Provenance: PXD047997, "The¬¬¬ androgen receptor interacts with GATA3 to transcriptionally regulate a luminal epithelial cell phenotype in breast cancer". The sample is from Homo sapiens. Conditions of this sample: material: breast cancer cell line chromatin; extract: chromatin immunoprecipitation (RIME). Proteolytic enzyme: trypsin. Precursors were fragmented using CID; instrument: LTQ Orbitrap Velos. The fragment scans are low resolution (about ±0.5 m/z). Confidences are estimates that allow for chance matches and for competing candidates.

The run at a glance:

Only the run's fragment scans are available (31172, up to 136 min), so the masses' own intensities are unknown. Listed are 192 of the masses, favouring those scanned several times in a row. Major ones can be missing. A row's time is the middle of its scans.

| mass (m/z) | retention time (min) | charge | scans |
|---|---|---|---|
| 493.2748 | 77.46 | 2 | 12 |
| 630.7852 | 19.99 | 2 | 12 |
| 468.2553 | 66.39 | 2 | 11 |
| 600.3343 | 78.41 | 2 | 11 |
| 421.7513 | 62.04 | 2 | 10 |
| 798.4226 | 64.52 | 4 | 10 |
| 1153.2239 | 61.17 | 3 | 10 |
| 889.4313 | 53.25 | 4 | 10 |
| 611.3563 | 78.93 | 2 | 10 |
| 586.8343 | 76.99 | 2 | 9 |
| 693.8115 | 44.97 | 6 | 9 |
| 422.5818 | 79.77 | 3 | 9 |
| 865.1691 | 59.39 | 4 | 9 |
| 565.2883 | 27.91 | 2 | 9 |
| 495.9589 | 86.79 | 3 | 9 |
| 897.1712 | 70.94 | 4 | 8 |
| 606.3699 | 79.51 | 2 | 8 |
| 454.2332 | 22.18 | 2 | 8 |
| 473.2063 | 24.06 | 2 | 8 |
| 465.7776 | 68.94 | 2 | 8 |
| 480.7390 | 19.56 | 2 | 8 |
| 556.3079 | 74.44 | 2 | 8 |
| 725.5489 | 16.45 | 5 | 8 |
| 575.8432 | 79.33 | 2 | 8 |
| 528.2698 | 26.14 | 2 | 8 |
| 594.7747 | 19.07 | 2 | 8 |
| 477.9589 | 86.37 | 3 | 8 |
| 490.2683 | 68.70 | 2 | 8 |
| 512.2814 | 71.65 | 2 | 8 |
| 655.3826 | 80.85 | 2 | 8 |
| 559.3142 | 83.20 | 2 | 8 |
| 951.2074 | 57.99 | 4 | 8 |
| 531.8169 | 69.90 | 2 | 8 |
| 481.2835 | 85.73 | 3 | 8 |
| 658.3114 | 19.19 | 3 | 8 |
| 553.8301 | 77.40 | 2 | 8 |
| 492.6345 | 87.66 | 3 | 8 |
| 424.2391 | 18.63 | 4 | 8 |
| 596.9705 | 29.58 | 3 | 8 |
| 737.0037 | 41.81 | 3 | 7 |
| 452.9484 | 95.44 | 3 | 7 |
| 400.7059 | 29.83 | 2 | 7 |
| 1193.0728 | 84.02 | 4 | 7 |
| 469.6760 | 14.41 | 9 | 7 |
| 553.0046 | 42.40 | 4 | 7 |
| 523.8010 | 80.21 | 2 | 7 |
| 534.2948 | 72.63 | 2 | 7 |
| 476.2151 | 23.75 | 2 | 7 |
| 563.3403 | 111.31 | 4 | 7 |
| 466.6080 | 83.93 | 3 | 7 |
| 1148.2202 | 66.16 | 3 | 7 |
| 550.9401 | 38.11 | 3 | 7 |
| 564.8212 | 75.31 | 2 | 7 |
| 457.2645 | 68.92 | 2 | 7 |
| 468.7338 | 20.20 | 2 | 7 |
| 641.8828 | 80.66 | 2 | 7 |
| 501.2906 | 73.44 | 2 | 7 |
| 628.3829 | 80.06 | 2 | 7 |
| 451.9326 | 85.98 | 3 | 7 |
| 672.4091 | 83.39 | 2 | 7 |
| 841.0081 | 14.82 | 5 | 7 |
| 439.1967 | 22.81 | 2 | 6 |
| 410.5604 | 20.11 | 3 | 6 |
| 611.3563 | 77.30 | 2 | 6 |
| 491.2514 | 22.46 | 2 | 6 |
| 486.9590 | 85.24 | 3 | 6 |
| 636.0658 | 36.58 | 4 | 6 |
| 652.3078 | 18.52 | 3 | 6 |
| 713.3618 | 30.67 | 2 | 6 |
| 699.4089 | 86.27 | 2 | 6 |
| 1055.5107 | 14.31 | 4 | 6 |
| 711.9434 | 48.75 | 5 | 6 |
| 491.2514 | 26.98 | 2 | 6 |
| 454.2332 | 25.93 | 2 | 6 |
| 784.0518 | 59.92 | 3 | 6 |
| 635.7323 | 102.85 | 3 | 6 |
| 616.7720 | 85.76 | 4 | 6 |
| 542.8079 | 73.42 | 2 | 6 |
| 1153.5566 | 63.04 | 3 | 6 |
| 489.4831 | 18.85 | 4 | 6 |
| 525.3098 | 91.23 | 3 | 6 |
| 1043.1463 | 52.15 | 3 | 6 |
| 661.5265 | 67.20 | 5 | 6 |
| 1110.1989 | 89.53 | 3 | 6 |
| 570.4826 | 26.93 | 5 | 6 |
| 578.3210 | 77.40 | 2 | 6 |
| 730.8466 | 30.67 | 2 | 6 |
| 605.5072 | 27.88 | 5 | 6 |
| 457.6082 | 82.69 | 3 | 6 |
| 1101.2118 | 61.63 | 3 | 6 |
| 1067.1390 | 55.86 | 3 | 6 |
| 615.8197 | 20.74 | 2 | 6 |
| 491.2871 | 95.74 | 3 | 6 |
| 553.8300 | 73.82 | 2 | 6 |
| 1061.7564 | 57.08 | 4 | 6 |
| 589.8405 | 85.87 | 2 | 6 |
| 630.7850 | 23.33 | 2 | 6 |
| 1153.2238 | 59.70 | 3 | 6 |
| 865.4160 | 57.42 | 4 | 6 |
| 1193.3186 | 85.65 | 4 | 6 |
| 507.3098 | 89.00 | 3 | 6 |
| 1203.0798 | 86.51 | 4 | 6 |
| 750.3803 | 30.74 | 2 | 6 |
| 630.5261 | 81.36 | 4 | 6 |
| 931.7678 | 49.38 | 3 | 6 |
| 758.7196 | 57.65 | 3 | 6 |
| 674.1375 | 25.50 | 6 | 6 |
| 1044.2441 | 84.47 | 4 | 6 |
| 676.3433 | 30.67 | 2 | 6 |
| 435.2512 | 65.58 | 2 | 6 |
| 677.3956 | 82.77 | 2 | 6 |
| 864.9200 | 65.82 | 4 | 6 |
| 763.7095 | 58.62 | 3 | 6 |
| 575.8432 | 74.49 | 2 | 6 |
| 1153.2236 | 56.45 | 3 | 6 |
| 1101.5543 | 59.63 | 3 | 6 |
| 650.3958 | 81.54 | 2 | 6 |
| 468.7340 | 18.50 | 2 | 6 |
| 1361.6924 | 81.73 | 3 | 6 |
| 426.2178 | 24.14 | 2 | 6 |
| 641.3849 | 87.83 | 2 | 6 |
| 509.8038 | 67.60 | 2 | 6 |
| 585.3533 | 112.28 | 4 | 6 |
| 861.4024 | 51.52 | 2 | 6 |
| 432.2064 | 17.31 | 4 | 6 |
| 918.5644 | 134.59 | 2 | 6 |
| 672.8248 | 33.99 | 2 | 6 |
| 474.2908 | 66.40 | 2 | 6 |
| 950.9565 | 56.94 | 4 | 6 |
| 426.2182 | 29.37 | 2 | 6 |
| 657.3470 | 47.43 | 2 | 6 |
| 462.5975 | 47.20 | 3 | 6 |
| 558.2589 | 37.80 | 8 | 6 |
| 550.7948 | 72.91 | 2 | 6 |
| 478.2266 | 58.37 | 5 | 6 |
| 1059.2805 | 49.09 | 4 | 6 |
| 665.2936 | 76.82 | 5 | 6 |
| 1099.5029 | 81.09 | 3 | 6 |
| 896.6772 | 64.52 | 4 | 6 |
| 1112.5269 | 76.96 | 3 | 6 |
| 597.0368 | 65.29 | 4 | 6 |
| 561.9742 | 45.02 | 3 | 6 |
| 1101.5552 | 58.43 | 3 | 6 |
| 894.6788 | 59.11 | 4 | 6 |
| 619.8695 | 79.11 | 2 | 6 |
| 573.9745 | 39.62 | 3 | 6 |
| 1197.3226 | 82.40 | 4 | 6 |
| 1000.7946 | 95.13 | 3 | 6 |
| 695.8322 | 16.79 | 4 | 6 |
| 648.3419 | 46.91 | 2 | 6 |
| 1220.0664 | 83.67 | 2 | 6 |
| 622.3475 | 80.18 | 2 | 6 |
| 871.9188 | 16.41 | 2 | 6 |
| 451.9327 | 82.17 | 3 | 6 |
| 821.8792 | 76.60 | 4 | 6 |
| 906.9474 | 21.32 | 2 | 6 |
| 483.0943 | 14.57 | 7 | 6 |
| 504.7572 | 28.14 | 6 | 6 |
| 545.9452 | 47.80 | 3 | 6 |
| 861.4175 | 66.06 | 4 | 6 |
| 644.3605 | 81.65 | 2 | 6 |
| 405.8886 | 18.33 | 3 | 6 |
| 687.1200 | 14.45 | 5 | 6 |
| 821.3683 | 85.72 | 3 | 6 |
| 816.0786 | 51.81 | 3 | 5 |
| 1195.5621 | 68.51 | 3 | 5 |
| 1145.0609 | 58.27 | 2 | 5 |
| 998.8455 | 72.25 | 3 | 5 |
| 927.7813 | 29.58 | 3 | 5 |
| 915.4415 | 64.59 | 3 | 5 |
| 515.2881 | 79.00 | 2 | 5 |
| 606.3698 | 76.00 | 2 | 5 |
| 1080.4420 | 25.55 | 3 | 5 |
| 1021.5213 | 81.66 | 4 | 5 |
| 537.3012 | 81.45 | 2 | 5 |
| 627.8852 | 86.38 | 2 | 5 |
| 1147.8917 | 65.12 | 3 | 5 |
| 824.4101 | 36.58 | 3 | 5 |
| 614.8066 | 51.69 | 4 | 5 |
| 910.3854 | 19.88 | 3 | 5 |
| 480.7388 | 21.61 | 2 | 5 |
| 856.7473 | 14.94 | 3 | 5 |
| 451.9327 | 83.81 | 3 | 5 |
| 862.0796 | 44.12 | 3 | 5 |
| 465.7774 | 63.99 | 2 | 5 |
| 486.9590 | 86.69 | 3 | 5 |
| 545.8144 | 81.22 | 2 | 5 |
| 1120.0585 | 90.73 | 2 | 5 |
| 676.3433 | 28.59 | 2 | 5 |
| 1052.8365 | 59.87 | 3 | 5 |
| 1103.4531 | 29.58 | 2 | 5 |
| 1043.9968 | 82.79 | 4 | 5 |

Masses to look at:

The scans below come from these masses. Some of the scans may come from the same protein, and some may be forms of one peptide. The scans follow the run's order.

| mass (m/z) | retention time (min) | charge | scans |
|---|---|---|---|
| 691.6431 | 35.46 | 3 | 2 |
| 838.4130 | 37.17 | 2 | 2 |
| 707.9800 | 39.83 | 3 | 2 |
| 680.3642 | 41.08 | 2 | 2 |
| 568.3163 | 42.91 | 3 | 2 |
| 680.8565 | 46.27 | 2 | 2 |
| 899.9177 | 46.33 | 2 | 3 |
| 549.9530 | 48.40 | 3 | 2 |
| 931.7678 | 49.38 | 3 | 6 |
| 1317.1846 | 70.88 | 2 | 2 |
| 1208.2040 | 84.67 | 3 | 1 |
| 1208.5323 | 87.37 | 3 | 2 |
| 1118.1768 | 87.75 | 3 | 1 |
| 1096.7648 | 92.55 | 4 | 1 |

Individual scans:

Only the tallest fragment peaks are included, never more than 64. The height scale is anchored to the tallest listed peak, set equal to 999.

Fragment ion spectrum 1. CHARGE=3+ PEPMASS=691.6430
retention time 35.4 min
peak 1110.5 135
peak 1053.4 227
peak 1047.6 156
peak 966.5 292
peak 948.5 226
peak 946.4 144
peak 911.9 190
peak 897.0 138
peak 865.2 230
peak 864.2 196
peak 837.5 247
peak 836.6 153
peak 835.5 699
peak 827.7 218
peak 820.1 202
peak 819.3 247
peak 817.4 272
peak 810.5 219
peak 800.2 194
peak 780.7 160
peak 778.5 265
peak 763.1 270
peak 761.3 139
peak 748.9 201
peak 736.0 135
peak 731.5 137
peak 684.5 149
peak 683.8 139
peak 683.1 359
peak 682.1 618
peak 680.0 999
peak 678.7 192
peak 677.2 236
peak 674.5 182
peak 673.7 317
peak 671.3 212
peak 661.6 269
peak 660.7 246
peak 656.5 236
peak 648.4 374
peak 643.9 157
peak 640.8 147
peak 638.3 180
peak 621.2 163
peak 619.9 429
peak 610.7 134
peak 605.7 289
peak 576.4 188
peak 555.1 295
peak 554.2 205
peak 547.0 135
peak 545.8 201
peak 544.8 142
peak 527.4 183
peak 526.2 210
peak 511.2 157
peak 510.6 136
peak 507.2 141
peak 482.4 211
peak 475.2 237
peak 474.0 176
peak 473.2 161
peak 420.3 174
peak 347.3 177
ID: GPEGGGGGSYFSGQGSDTGASLK (confidence 90%)
Peak assignments:
347.3,y3 +SLK
475.2,y5 +GA
576.4,y6 +T
778.5,y8 +SD
835.5,y9 +G
819.3,b10
966.5,b11 +F
1053.4,b12 +S
1110.5,b13 +G
619.9,b14(2+) +Q
648.4,b15(2+) +G
817.4,y9-H2O
946.4,y10-NH3
638.3,b9-H2O
836.6,y9 iso1

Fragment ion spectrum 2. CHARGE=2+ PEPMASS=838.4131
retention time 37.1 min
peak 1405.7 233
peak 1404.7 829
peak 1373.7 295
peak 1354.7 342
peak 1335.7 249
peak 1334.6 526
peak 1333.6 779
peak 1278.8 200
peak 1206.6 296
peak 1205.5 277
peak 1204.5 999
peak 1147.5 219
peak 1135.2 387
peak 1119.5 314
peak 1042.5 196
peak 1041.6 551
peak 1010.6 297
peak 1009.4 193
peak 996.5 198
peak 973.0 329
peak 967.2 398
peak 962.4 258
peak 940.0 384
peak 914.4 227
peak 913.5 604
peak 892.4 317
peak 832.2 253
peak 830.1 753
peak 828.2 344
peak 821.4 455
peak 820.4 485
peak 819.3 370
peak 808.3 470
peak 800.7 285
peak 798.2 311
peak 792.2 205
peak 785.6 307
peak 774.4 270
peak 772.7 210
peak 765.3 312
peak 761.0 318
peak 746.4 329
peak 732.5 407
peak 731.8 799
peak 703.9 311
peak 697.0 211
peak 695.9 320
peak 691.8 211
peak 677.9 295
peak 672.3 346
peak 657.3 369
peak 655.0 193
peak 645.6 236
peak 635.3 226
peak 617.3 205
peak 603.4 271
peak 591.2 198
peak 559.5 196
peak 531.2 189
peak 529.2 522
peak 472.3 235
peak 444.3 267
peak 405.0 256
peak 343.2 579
ID: none found

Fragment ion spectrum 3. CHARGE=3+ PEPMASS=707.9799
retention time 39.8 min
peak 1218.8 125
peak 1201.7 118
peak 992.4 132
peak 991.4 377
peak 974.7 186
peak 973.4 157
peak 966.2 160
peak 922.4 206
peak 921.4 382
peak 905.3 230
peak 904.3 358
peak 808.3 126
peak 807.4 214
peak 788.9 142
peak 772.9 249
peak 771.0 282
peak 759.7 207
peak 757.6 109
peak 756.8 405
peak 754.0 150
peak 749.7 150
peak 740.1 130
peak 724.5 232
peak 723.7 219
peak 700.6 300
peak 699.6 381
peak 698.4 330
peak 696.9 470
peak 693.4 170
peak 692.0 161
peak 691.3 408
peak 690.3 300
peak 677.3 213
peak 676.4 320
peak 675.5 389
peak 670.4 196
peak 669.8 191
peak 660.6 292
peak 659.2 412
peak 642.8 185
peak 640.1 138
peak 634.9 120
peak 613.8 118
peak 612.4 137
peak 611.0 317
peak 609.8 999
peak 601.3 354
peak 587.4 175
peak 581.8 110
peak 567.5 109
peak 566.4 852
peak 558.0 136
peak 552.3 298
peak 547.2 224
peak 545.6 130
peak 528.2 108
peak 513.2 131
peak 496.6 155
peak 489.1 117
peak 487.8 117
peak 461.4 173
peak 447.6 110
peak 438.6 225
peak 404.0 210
ID: S[Phospho]RDATPPVSPINMEDQER (confidence 45%); else SRDAT[Phospho]PPVSPINMEDQER (confidence 40%)
Peak assignments (top candidate):
547.2,y4
807.4,y6 +ME
921.4,y7 +N
461.4,y7(2+)
566.4,y9(2+) +PI
609.8,y10(2+) +S
659.2,y11(2+) +V
756.8,y13(2+) +PP
904.3,b8
991.4,b9 +S
496.6,b9(2+)
1201.7,b11 +PI
601.3,b11(2+)
723.7,b13(2+) +NM
974.7,b17(2+)
513.2,b5-H3PO4
690.3,b6-H2O
691.3,b6-NH3
552.3,b11-H3PO4(2+)
675.5,prec-H3PO4(3+)
808.3,y6 iso1
905.3,b8 iso1
922.4,y7 iso1
992.4,b9 iso1

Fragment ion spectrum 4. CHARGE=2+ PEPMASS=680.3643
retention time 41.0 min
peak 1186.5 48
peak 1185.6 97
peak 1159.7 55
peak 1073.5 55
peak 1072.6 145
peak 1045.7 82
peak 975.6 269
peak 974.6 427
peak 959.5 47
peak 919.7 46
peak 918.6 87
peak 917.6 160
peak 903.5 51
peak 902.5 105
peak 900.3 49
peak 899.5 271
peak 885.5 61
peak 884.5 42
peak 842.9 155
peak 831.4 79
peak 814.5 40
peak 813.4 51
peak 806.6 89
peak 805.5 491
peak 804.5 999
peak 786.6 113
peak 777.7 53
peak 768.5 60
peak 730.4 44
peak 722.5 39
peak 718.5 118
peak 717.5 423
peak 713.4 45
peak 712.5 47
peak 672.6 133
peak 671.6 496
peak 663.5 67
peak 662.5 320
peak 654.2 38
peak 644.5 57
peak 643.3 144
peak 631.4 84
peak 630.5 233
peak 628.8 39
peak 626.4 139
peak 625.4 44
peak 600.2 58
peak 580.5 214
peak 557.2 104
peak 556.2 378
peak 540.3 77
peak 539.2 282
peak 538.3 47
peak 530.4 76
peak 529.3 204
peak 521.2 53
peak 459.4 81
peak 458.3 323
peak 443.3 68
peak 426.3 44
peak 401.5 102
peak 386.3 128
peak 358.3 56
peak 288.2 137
ID: AENAGLSSTAGLLR (confidence 99%)
Peak assignments:
288.2,y2 +LR
401.5,y3 +L
458.3,y4 +G
529.3,y5 +A
630.5,y6 +T
717.5,y7 +S
804.5,y8 +S
917.6,y9 +L
974.6,y10 +G
1045.7,y11 +A
1159.7,y12 +N
580.5,y12(2+)
386.3,b4
443.3,b5 +G
556.2,b6 +L
643.3,b7 +S
730.4,b8 +S
831.4,b9 +T
902.5,b10 +A
959.5,b11 +G
1072.6,b12 +L
1185.6,b13 +L
786.6,y8-H2O
899.5,y9-H2O
426.3,b5-NH3
538.3,b6-H2O
539.2,b6-NH3
625.4,b7-H2O
626.4,b7-NH3
712.5,b8-H2O
813.4,b9-H2O
884.5,b10-H2O
885.5,b10-NH3
358.3,a4
671.6,prec-H2O(2+)
459.4,y4 iso1
530.4,y5 iso1
540.3,b6-NH3 iso1
557.2,b6 iso1
631.4,y6 iso1
644.5,b7 iso1
718.5,y7 iso1
805.5,y8 iso1
903.5,b10 iso1
918.6,y9 iso1
975.6,y10 iso1
1073.5,b12 iso1
1186.5,b13 iso1

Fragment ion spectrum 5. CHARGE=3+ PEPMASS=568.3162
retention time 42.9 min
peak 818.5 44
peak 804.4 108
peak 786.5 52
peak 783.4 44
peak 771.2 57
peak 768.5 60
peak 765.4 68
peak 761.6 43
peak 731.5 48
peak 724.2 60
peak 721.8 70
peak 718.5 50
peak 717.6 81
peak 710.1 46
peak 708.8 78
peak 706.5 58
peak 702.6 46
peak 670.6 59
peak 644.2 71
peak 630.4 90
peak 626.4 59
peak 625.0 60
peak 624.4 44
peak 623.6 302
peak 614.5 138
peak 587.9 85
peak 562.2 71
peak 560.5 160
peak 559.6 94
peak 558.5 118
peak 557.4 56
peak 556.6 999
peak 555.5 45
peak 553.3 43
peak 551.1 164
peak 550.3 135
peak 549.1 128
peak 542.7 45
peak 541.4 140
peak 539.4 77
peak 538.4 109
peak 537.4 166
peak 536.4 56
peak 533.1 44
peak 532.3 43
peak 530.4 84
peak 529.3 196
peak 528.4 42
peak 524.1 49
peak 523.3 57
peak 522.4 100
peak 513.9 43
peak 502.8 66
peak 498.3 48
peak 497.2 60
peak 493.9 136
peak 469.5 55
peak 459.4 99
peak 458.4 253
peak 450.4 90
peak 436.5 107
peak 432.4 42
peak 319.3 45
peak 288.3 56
Compared with scan 4, the neutral mass is about 343.21 Da heavier. Recurring here: that scan's y2, y4, y5, y6, y7 and y8.
ID: TLKAEN[Deamidated]AGLSSTAGLLR (confidence 90%)
Peak assignments:
288.3,y2 +LR
458.4,y4 +GL
529.3,y5 +A
630.4,y6 +T
717.6,y7 +S
804.4,y8 +S
493.9,b10(2+)
537.4,b11(2+) +S
587.9,b12(2+) +T
623.6,b13(2+) +A
614.5,b13-H2O(2+)
450.4,b9(2+) or y9-H2O(2+)
530.4,y5 iso1

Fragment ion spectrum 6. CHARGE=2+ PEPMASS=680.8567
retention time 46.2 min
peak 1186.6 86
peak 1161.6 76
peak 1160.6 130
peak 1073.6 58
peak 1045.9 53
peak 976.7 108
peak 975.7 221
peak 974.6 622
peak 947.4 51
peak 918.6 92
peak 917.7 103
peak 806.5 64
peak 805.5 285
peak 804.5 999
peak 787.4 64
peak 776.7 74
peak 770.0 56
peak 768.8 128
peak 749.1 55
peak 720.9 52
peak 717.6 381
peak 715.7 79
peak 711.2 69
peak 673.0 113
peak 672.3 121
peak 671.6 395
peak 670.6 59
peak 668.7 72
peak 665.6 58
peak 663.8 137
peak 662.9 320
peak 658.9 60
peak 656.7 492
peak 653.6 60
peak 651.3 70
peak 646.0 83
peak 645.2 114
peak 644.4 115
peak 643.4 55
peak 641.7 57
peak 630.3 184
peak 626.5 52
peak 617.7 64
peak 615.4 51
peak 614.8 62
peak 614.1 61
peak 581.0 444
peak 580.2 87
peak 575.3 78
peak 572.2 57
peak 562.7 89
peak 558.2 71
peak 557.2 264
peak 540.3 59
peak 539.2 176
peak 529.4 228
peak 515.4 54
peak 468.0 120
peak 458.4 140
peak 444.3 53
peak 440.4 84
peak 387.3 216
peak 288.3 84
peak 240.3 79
Against scan 4, this peptide measures about 0.98 Da heavier. Shared peaks include scan 4's y4, y5, y6, y7, y8, y9, y10 and y12(2+).
ID: AEN[Deamidated]AGLSSTAGLLR (confidence 95%)
Peak assignments:
288.3,y2 +LR
458.4,y4 +GL
529.4,y5 +A
630.3,y6 +T
717.6,y7 +S
804.5,y8 +S
917.7,y9 +L
974.6,y10 +G
1160.6,y12 +N[Deamidated]A
581.0,y12(2+)
387.3,b4
444.3,b5 +G
557.2,b6 +L
644.4,b7 +S
1073.6,b12
1186.6,b13 +L
440.4,y4-H2O
787.4,y8-NH3
539.2,b6-H2O
626.5,b7-H2O
671.6,prec-H2O(2+)
558.2,b6 iso1
805.5,y8 iso1
975.7,y10 iso1
1161.6,y12 iso1

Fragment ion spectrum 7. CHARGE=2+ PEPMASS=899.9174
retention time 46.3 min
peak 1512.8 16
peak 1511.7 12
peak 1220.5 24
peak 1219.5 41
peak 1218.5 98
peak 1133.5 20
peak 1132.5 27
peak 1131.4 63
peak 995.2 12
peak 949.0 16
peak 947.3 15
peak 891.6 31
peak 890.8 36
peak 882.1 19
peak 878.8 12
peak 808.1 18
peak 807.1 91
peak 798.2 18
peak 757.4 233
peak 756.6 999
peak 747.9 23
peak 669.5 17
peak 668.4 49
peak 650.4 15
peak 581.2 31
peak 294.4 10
ID: DATPPVSPINMEDQER (confidence 90%)
Peak assignments:
1131.4,y9
1218.5,y10 +S
1511.7,y13 +PPV
756.6,y13(2+)
581.2,b6
668.4,b7 +S
807.1,y6 or y14(2+)
890.8,prec-H2O(2+)
669.5,b7 iso1
1132.5,y9 iso1
1219.5,y10 iso1

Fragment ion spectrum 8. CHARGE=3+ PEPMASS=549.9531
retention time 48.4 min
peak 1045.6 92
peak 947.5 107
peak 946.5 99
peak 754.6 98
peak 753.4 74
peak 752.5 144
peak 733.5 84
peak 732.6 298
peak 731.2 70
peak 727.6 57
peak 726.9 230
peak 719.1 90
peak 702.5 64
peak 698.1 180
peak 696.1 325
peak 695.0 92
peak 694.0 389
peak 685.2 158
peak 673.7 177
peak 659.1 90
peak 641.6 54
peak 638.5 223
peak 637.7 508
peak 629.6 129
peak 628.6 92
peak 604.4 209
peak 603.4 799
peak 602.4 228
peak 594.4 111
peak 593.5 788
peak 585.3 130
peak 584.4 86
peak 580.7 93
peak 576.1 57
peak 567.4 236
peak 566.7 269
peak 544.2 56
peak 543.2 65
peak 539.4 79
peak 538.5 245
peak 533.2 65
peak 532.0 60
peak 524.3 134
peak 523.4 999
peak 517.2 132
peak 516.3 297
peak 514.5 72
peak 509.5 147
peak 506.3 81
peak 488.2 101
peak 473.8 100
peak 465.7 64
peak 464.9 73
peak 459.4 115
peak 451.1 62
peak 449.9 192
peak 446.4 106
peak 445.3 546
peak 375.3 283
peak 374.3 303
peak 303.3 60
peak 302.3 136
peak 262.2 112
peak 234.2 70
ID: NFILDQTNVSAAAQR (confidence 99%)
Peak assignments:
374.3,y3 +AQR
445.3,y4 +A
516.3,y5 +A
702.5,y7 +VS
459.4,y9(2+) +TN
580.7,y11(2+) +DQ
694.0,y13(2+) +IL
262.2,b2 +NF
488.2,b4 +IL
946.5,b8
473.8,b8(2+)
566.7,b10(2+) +VS
602.4,b11(2+) +A
673.7,b13(2+) +AA
464.9,b8-H2O(2+)
593.5,b11-H2O(2+)
234.2,a2
302.3,y6(2+) or b5(2+)
523.4,y10(2+) or b9(2+)
585.3,b5-H2O or y6-H2O
603.4,y6 or b5
637.7,y12(2+) or b12(2+)
1045.6,y10 or b9
446.4,y4 iso1
517.2,y5 iso1

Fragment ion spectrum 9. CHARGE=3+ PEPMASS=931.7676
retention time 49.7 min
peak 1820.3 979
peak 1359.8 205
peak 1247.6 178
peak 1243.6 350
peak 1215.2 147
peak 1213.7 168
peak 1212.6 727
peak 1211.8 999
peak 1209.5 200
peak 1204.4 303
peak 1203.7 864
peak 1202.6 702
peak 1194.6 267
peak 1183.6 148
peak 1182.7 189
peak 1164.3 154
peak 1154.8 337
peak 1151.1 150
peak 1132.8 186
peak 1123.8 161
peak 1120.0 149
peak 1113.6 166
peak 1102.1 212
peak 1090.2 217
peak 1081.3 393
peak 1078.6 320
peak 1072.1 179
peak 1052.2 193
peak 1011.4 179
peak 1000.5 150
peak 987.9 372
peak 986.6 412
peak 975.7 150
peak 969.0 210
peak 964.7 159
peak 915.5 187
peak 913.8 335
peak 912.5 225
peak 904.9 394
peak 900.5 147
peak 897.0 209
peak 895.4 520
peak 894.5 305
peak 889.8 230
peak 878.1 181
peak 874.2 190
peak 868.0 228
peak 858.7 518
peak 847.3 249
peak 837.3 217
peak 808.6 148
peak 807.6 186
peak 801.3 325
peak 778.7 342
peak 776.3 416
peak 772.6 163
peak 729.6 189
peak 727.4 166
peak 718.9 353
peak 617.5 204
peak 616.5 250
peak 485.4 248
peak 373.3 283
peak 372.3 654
ID: GGPPGQFHDNAN[Deamidated]GGQN[Deamidated]GTVQEIMIPAGK (confidence 40%); else GGPPGQ[Deamidated]FHDNAN[Deamidated]GGQNGTVQEIMIPAGK (confidence 15%); else GGPPGQFHDNAN[Deamidated]GGQ[Deamidated]NGTVQEIMIPAGK (confidence 10%); else GGPPGQFHDN[Deamidated]AN[Deamidated]GGQNGTVQEIMIPAGK (confidence 10%)
Peak assignments (top candidate):
372.3,y4
485.4,y5 +I
616.5,y6 +M
729.6,y7 +I
986.6,y9 +QE
772.6,y15(2+)
801.3,y16(2+) +G
1243.6,y24(2+)
1078.6,b11
776.3,b16(2+)
1154.8,b23(2+)
1211.8,b24(2+) +I
1359.8,y27-H2O(2+)
858.7,y8 or y17(2+)

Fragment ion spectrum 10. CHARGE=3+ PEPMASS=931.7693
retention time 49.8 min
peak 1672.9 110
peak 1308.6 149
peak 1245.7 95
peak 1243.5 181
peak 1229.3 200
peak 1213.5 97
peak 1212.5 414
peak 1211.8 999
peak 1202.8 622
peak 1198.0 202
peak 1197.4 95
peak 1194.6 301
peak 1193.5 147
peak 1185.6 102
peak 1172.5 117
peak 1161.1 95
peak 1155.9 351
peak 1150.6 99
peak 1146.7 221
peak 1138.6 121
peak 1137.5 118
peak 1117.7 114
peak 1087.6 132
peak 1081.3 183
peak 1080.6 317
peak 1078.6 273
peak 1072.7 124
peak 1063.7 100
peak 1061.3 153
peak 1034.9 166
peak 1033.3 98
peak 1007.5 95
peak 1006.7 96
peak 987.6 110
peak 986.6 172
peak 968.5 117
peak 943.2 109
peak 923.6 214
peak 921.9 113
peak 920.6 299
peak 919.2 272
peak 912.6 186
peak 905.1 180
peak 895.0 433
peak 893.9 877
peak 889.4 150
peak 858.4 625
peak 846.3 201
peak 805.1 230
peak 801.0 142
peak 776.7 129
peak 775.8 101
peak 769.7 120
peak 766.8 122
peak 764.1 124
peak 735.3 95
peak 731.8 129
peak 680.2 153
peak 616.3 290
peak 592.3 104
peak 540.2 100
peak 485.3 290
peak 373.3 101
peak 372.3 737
ID: GGPPGQFHDNAN[Deamidated]GGQN[Deamidated]GTVQEIMIPAGK (confidence 75%); else GGPPGQFHDNAN[Deamidated]GGQ[Deamidated]NGTVQEIMIPAGK (confidence 5%)
Peak assignments (top candidate):
372.3,y4
485.3,y5 +I
616.3,y6 +M
858.4,y8 +EI
986.6,y9 +Q
801.0,y16(2+)
893.9,y18(2+) +AN[Deamidated]
1150.6,y22(2+)
1193.5,b12
775.8,b16(2+)
1033.3,b21(2+)
1211.8,b24(2+) +IMI
766.8,b16-H2O(2+)
1080.6,b22-H2O(2+)
1202.8,b24-H2O(2+)
846.3,b18-NH3(2+) or b18-H2O(2+)
968.5,b20(2+) or y9-H2O
1243.5,y12 or y24(2+)
373.3,y4 iso1
987.6,y9 iso1

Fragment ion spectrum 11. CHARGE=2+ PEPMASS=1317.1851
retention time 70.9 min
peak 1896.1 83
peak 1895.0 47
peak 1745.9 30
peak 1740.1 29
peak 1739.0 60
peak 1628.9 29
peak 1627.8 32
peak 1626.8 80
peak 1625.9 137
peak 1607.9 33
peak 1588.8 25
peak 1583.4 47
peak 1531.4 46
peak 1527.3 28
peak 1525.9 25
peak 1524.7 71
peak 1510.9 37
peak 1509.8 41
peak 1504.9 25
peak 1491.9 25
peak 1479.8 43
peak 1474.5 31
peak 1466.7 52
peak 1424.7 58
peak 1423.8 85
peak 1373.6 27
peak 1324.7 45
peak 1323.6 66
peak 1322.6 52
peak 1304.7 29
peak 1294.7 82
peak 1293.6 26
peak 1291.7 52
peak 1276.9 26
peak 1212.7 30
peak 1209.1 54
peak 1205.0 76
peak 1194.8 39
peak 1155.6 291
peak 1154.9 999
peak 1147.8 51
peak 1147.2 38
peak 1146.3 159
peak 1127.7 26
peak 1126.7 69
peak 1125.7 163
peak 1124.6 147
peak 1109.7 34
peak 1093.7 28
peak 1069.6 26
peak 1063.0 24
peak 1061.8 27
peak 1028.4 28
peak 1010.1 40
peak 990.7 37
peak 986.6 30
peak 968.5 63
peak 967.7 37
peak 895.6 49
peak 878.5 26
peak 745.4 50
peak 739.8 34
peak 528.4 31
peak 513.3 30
ID: LIVPNSN[Deamidated]GVITTTPTPPGQYFYPR (confidence 75%); else LIVPN[Deamidated]SNGVITTTPTPPGQYFYPR (confidence 10%)
Peak assignments (top candidate):
745.4,y5
1124.6,y9
1322.6,y11 +PT
1423.8,y12 +T
1625.9,y14 +TT
1739.0,y15 +I
1895.0,y17 +GV
1154.9,y21(2+)
895.6,b9
1109.7,b11 +IT
1509.8,b15
1304.7,y11-H2O
1607.9,y14-H2O
878.5,b9-NH3
990.7,b10-H2O
1294.7,b13-NH3
1491.9,b15-H2O
1424.7,y12 iso1
1510.9,b15 iso1
1626.8,y14 iso1
1740.1,y15 iso1

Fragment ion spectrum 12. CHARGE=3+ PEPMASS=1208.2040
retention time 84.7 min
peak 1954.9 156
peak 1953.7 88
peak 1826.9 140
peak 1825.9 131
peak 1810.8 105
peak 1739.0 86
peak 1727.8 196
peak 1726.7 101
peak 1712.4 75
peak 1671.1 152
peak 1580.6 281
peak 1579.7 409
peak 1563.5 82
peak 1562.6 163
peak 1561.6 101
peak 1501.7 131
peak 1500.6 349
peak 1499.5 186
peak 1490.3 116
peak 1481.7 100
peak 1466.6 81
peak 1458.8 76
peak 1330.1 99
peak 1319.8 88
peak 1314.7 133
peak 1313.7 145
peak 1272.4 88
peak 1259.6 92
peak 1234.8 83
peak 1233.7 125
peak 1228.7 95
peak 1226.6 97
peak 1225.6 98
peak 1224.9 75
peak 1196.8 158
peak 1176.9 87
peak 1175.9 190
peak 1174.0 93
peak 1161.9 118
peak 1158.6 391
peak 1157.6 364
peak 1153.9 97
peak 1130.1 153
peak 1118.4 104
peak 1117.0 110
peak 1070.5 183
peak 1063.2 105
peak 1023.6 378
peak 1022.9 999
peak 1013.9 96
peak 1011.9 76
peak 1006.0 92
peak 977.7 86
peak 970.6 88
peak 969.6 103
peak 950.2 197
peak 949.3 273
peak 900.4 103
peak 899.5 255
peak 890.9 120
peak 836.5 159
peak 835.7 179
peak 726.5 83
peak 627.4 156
ID: TDADSESDNSDNNTIFVQGLGEGVSTDQVGEFFK (confidence 90%)
Peak assignments:
627.4,y5
726.5,y6 +V
969.6,y8 +DQ
1070.5,y9 +T
1157.6,y10 +S
1313.7,y12 +GV
835.7,y16(2+)
899.5,y17(2+) +Q
949.3,y18(2+) +V
1022.9,y19(2+) +F
1466.6,b14
1579.7,b15 +I
1726.7,b16 +F
1825.9,b17 +V
1953.7,b18 +Q
977.7,b18(2+)
1006.0,b19(2+) +G
1233.7,b24(2+)
1739.0,b33(2+)
1481.7,y14-H2O
1561.6,b15-H2O
1562.6,b15-NH3
1314.7,y12 iso1
1563.5,b15-NH3 iso1
1580.6,b15 iso1
1826.9,b17 iso1

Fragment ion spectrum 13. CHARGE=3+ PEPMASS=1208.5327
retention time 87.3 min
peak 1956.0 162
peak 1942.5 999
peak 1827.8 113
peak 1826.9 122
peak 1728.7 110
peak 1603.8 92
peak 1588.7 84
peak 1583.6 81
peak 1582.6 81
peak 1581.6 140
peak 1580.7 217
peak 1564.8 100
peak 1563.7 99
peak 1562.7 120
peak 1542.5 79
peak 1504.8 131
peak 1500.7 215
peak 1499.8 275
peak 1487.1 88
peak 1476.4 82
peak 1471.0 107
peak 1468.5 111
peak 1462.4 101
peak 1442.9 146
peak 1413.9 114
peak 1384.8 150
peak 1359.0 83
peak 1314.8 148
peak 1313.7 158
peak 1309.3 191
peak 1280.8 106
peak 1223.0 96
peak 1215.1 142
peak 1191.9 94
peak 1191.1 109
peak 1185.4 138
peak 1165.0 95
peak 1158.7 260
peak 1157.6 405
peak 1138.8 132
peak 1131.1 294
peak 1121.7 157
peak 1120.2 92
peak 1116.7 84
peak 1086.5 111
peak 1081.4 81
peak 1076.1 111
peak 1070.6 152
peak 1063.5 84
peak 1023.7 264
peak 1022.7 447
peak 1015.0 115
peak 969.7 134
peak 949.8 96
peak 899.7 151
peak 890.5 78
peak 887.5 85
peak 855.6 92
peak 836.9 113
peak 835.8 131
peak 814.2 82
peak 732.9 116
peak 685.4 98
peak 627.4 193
Compared with scan 12, the neutral mass is about 0.99 Da heavier. The peaks in common include scan 12's y5, y8, y9, y10, y12, y17(2+) and y19(2+).
ID: TDADSESDN[Deamidated]SDNNTIFVQGLGEGVSTDQVGEFFK (confidence 55%); else TDADSESDNSDNN[Deamidated]TIFVQGLGEGVSTDQVGEFFK (confidence 10%); else TDADSESDNSDN[Deamidated]NTIFVQGLGEGVSTDQVGEFFK (confidence 10%)
Peak assignments (top candidate):
627.4,y5
969.7,y8 +DQV
1070.6,y9 +T
1157.6,y10 +S
1313.7,y12 +GV
1442.9,y13 +E
1499.8,y14 +G
899.7,y17(2+) +QGL
1022.7,y19(2+) +FV
1580.7,b15
1826.9,b17 +FV
890.5,y17-H2O(2+)
1562.7,b15-H2O
1158.7,y10 iso1
1314.8,y12 iso1
1500.7,y14 iso1
1581.6,b15 iso1
1827.8,b17 iso1

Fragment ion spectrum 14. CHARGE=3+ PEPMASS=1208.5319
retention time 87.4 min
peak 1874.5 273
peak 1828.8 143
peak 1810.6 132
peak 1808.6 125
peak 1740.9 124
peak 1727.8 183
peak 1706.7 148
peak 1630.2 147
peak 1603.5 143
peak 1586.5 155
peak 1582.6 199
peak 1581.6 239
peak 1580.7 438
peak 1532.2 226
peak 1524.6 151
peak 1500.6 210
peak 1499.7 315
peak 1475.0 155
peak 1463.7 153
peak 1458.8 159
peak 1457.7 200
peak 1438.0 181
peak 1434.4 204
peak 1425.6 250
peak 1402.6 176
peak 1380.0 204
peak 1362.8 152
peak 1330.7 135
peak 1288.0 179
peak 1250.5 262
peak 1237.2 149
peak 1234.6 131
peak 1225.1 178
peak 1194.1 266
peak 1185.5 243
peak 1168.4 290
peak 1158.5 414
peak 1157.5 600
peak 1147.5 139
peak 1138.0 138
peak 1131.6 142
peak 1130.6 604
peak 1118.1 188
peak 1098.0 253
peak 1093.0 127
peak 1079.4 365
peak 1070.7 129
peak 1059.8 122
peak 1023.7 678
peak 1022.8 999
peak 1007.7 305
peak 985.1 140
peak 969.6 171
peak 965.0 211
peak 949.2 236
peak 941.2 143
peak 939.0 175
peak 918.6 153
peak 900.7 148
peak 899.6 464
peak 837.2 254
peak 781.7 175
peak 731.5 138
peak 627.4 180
ID: TDADSESDN[Deamidated]SDNNTIFVQGLGEGVSTDQVGEFFK (confidence 50%); else TDADSESDNSDNN[Deamidated]TIFVQGLGEGVSTDQVGEFFK (confidence 15%); else TDADSESDNSDN[Deamidated]NTIFVQGLGEGVSTDQVGEFFK (confidence 15%)
Peak assignments (top candidate):
627.4,y5
969.6,y8 +DQV
1070.7,y9 +T
1157.5,y10 +S
1499.7,y14
899.6,y17(2+) +QGL
949.2,y18(2+) +V
1022.8,y19(2+) +F
1079.4,y20(2+) +I
1402.6,y26(2+)
1580.7,b15
1727.8,b16 +F
1225.1,b24-H2O(2+)
1158.5,y10 iso1
1500.6,y14 iso1
1581.6,b15 iso1

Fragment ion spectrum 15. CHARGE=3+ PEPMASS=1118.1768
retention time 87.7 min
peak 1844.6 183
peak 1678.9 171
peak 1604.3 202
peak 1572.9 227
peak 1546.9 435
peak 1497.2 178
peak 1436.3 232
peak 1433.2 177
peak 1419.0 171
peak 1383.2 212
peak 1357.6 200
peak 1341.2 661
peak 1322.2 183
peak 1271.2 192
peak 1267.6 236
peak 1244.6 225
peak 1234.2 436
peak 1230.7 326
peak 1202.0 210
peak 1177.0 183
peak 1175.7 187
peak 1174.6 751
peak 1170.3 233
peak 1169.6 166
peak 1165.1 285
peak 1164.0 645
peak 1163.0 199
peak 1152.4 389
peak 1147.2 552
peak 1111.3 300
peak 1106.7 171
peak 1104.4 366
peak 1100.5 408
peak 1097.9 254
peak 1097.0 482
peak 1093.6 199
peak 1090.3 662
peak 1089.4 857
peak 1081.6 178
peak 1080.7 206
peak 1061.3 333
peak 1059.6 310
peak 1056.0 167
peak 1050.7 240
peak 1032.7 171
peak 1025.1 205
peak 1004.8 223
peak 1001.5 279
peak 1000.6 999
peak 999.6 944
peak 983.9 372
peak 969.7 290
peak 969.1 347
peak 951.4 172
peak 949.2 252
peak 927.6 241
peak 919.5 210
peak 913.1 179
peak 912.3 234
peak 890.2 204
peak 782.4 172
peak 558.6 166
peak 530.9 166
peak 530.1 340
ID: MADYSTVPPPSSGSAGGGGGGGGGGGVNDAFKDALQ[Deamidated]R (confidence 20%); else MADYSTVPPPSSGSAGGGGGGGGGGGVN[Deamidated]DAFKDALQR (confidence 15%)
Peak assignments (top candidate):
1104.4,y26(2+)
1244.6,y29(2+) +PPS
1059.6,b10
1433.2,b33(2+)

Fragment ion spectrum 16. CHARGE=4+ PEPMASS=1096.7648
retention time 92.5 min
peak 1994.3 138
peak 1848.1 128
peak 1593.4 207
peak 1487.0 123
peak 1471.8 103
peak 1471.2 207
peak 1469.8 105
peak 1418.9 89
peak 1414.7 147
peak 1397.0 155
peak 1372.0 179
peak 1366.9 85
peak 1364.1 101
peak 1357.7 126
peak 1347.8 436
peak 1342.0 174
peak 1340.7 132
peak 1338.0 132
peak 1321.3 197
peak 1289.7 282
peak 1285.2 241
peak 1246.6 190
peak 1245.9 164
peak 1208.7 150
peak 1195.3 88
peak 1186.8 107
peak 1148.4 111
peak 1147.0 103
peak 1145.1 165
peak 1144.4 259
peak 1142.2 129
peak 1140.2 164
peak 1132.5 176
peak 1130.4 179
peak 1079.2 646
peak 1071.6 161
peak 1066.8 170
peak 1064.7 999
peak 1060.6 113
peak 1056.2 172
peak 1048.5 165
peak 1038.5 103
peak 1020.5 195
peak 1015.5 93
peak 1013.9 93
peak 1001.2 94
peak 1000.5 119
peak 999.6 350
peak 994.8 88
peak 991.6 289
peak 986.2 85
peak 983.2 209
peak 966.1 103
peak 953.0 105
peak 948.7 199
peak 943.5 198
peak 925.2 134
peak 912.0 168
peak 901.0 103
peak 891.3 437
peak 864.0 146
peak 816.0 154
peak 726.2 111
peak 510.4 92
ID: unassigned

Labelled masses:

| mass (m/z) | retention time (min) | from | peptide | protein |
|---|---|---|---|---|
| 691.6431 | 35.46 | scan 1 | GPEGGGGGSYFSGQGSDTGASLK | JUNB |
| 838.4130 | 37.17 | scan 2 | unknown | - |
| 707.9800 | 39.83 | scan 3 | S[Phospho]RDATPPVSPINMEDQER (site uncertain) | JUNB |
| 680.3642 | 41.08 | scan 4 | AENAGLSSTAGLLR | JUNB |
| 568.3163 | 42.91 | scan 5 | TLKAEN[Deamidated]AGLSSTAGLLR | JUNB |
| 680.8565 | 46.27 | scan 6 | AEN[Deamidated]AGLSSTAGLLR | JUNB |
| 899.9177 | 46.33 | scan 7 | DATPPVSPINMEDQER | JUNB |
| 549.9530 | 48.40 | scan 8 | NFILDQTNVSAAAQR | HNRNPU |
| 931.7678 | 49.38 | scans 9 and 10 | GGPPGQFHDNAN[Deamidated]GGQN[Deamidated]GTVQEIMIPAGK (site uncertain) | KHSRP |
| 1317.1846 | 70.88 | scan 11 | LIVPNSN[Deamidated]GVITTTPTPPGQYFYPR (site uncertain) | JUNB |
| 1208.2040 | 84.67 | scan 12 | TDADSESDNSDNNTIFVQGLGEGVSTDQVGEFFK | TAF15 |
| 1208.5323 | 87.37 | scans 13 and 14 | TDADSESDN[Deamidated]SDNNTIFVQGLGEGVSTDQVGEFFK (uncertain) | TAF15, if the peptide is right |
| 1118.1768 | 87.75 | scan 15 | MADYSTVPPPSSGSAGGGGGGGGGGGVNDAFKDALQ[Deamidated]R (only a guess) | FUBP1, if the peptide is right |
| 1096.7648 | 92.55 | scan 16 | unknown | - |

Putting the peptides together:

- Scans 1, 3, 4, 5, 6, 7 and 11: 6 peptides of Transcription factor JunB (JUNB, P17275). These scans cover residues 59-81, 90-113, 251-268 and 302-318 of its 347 residues.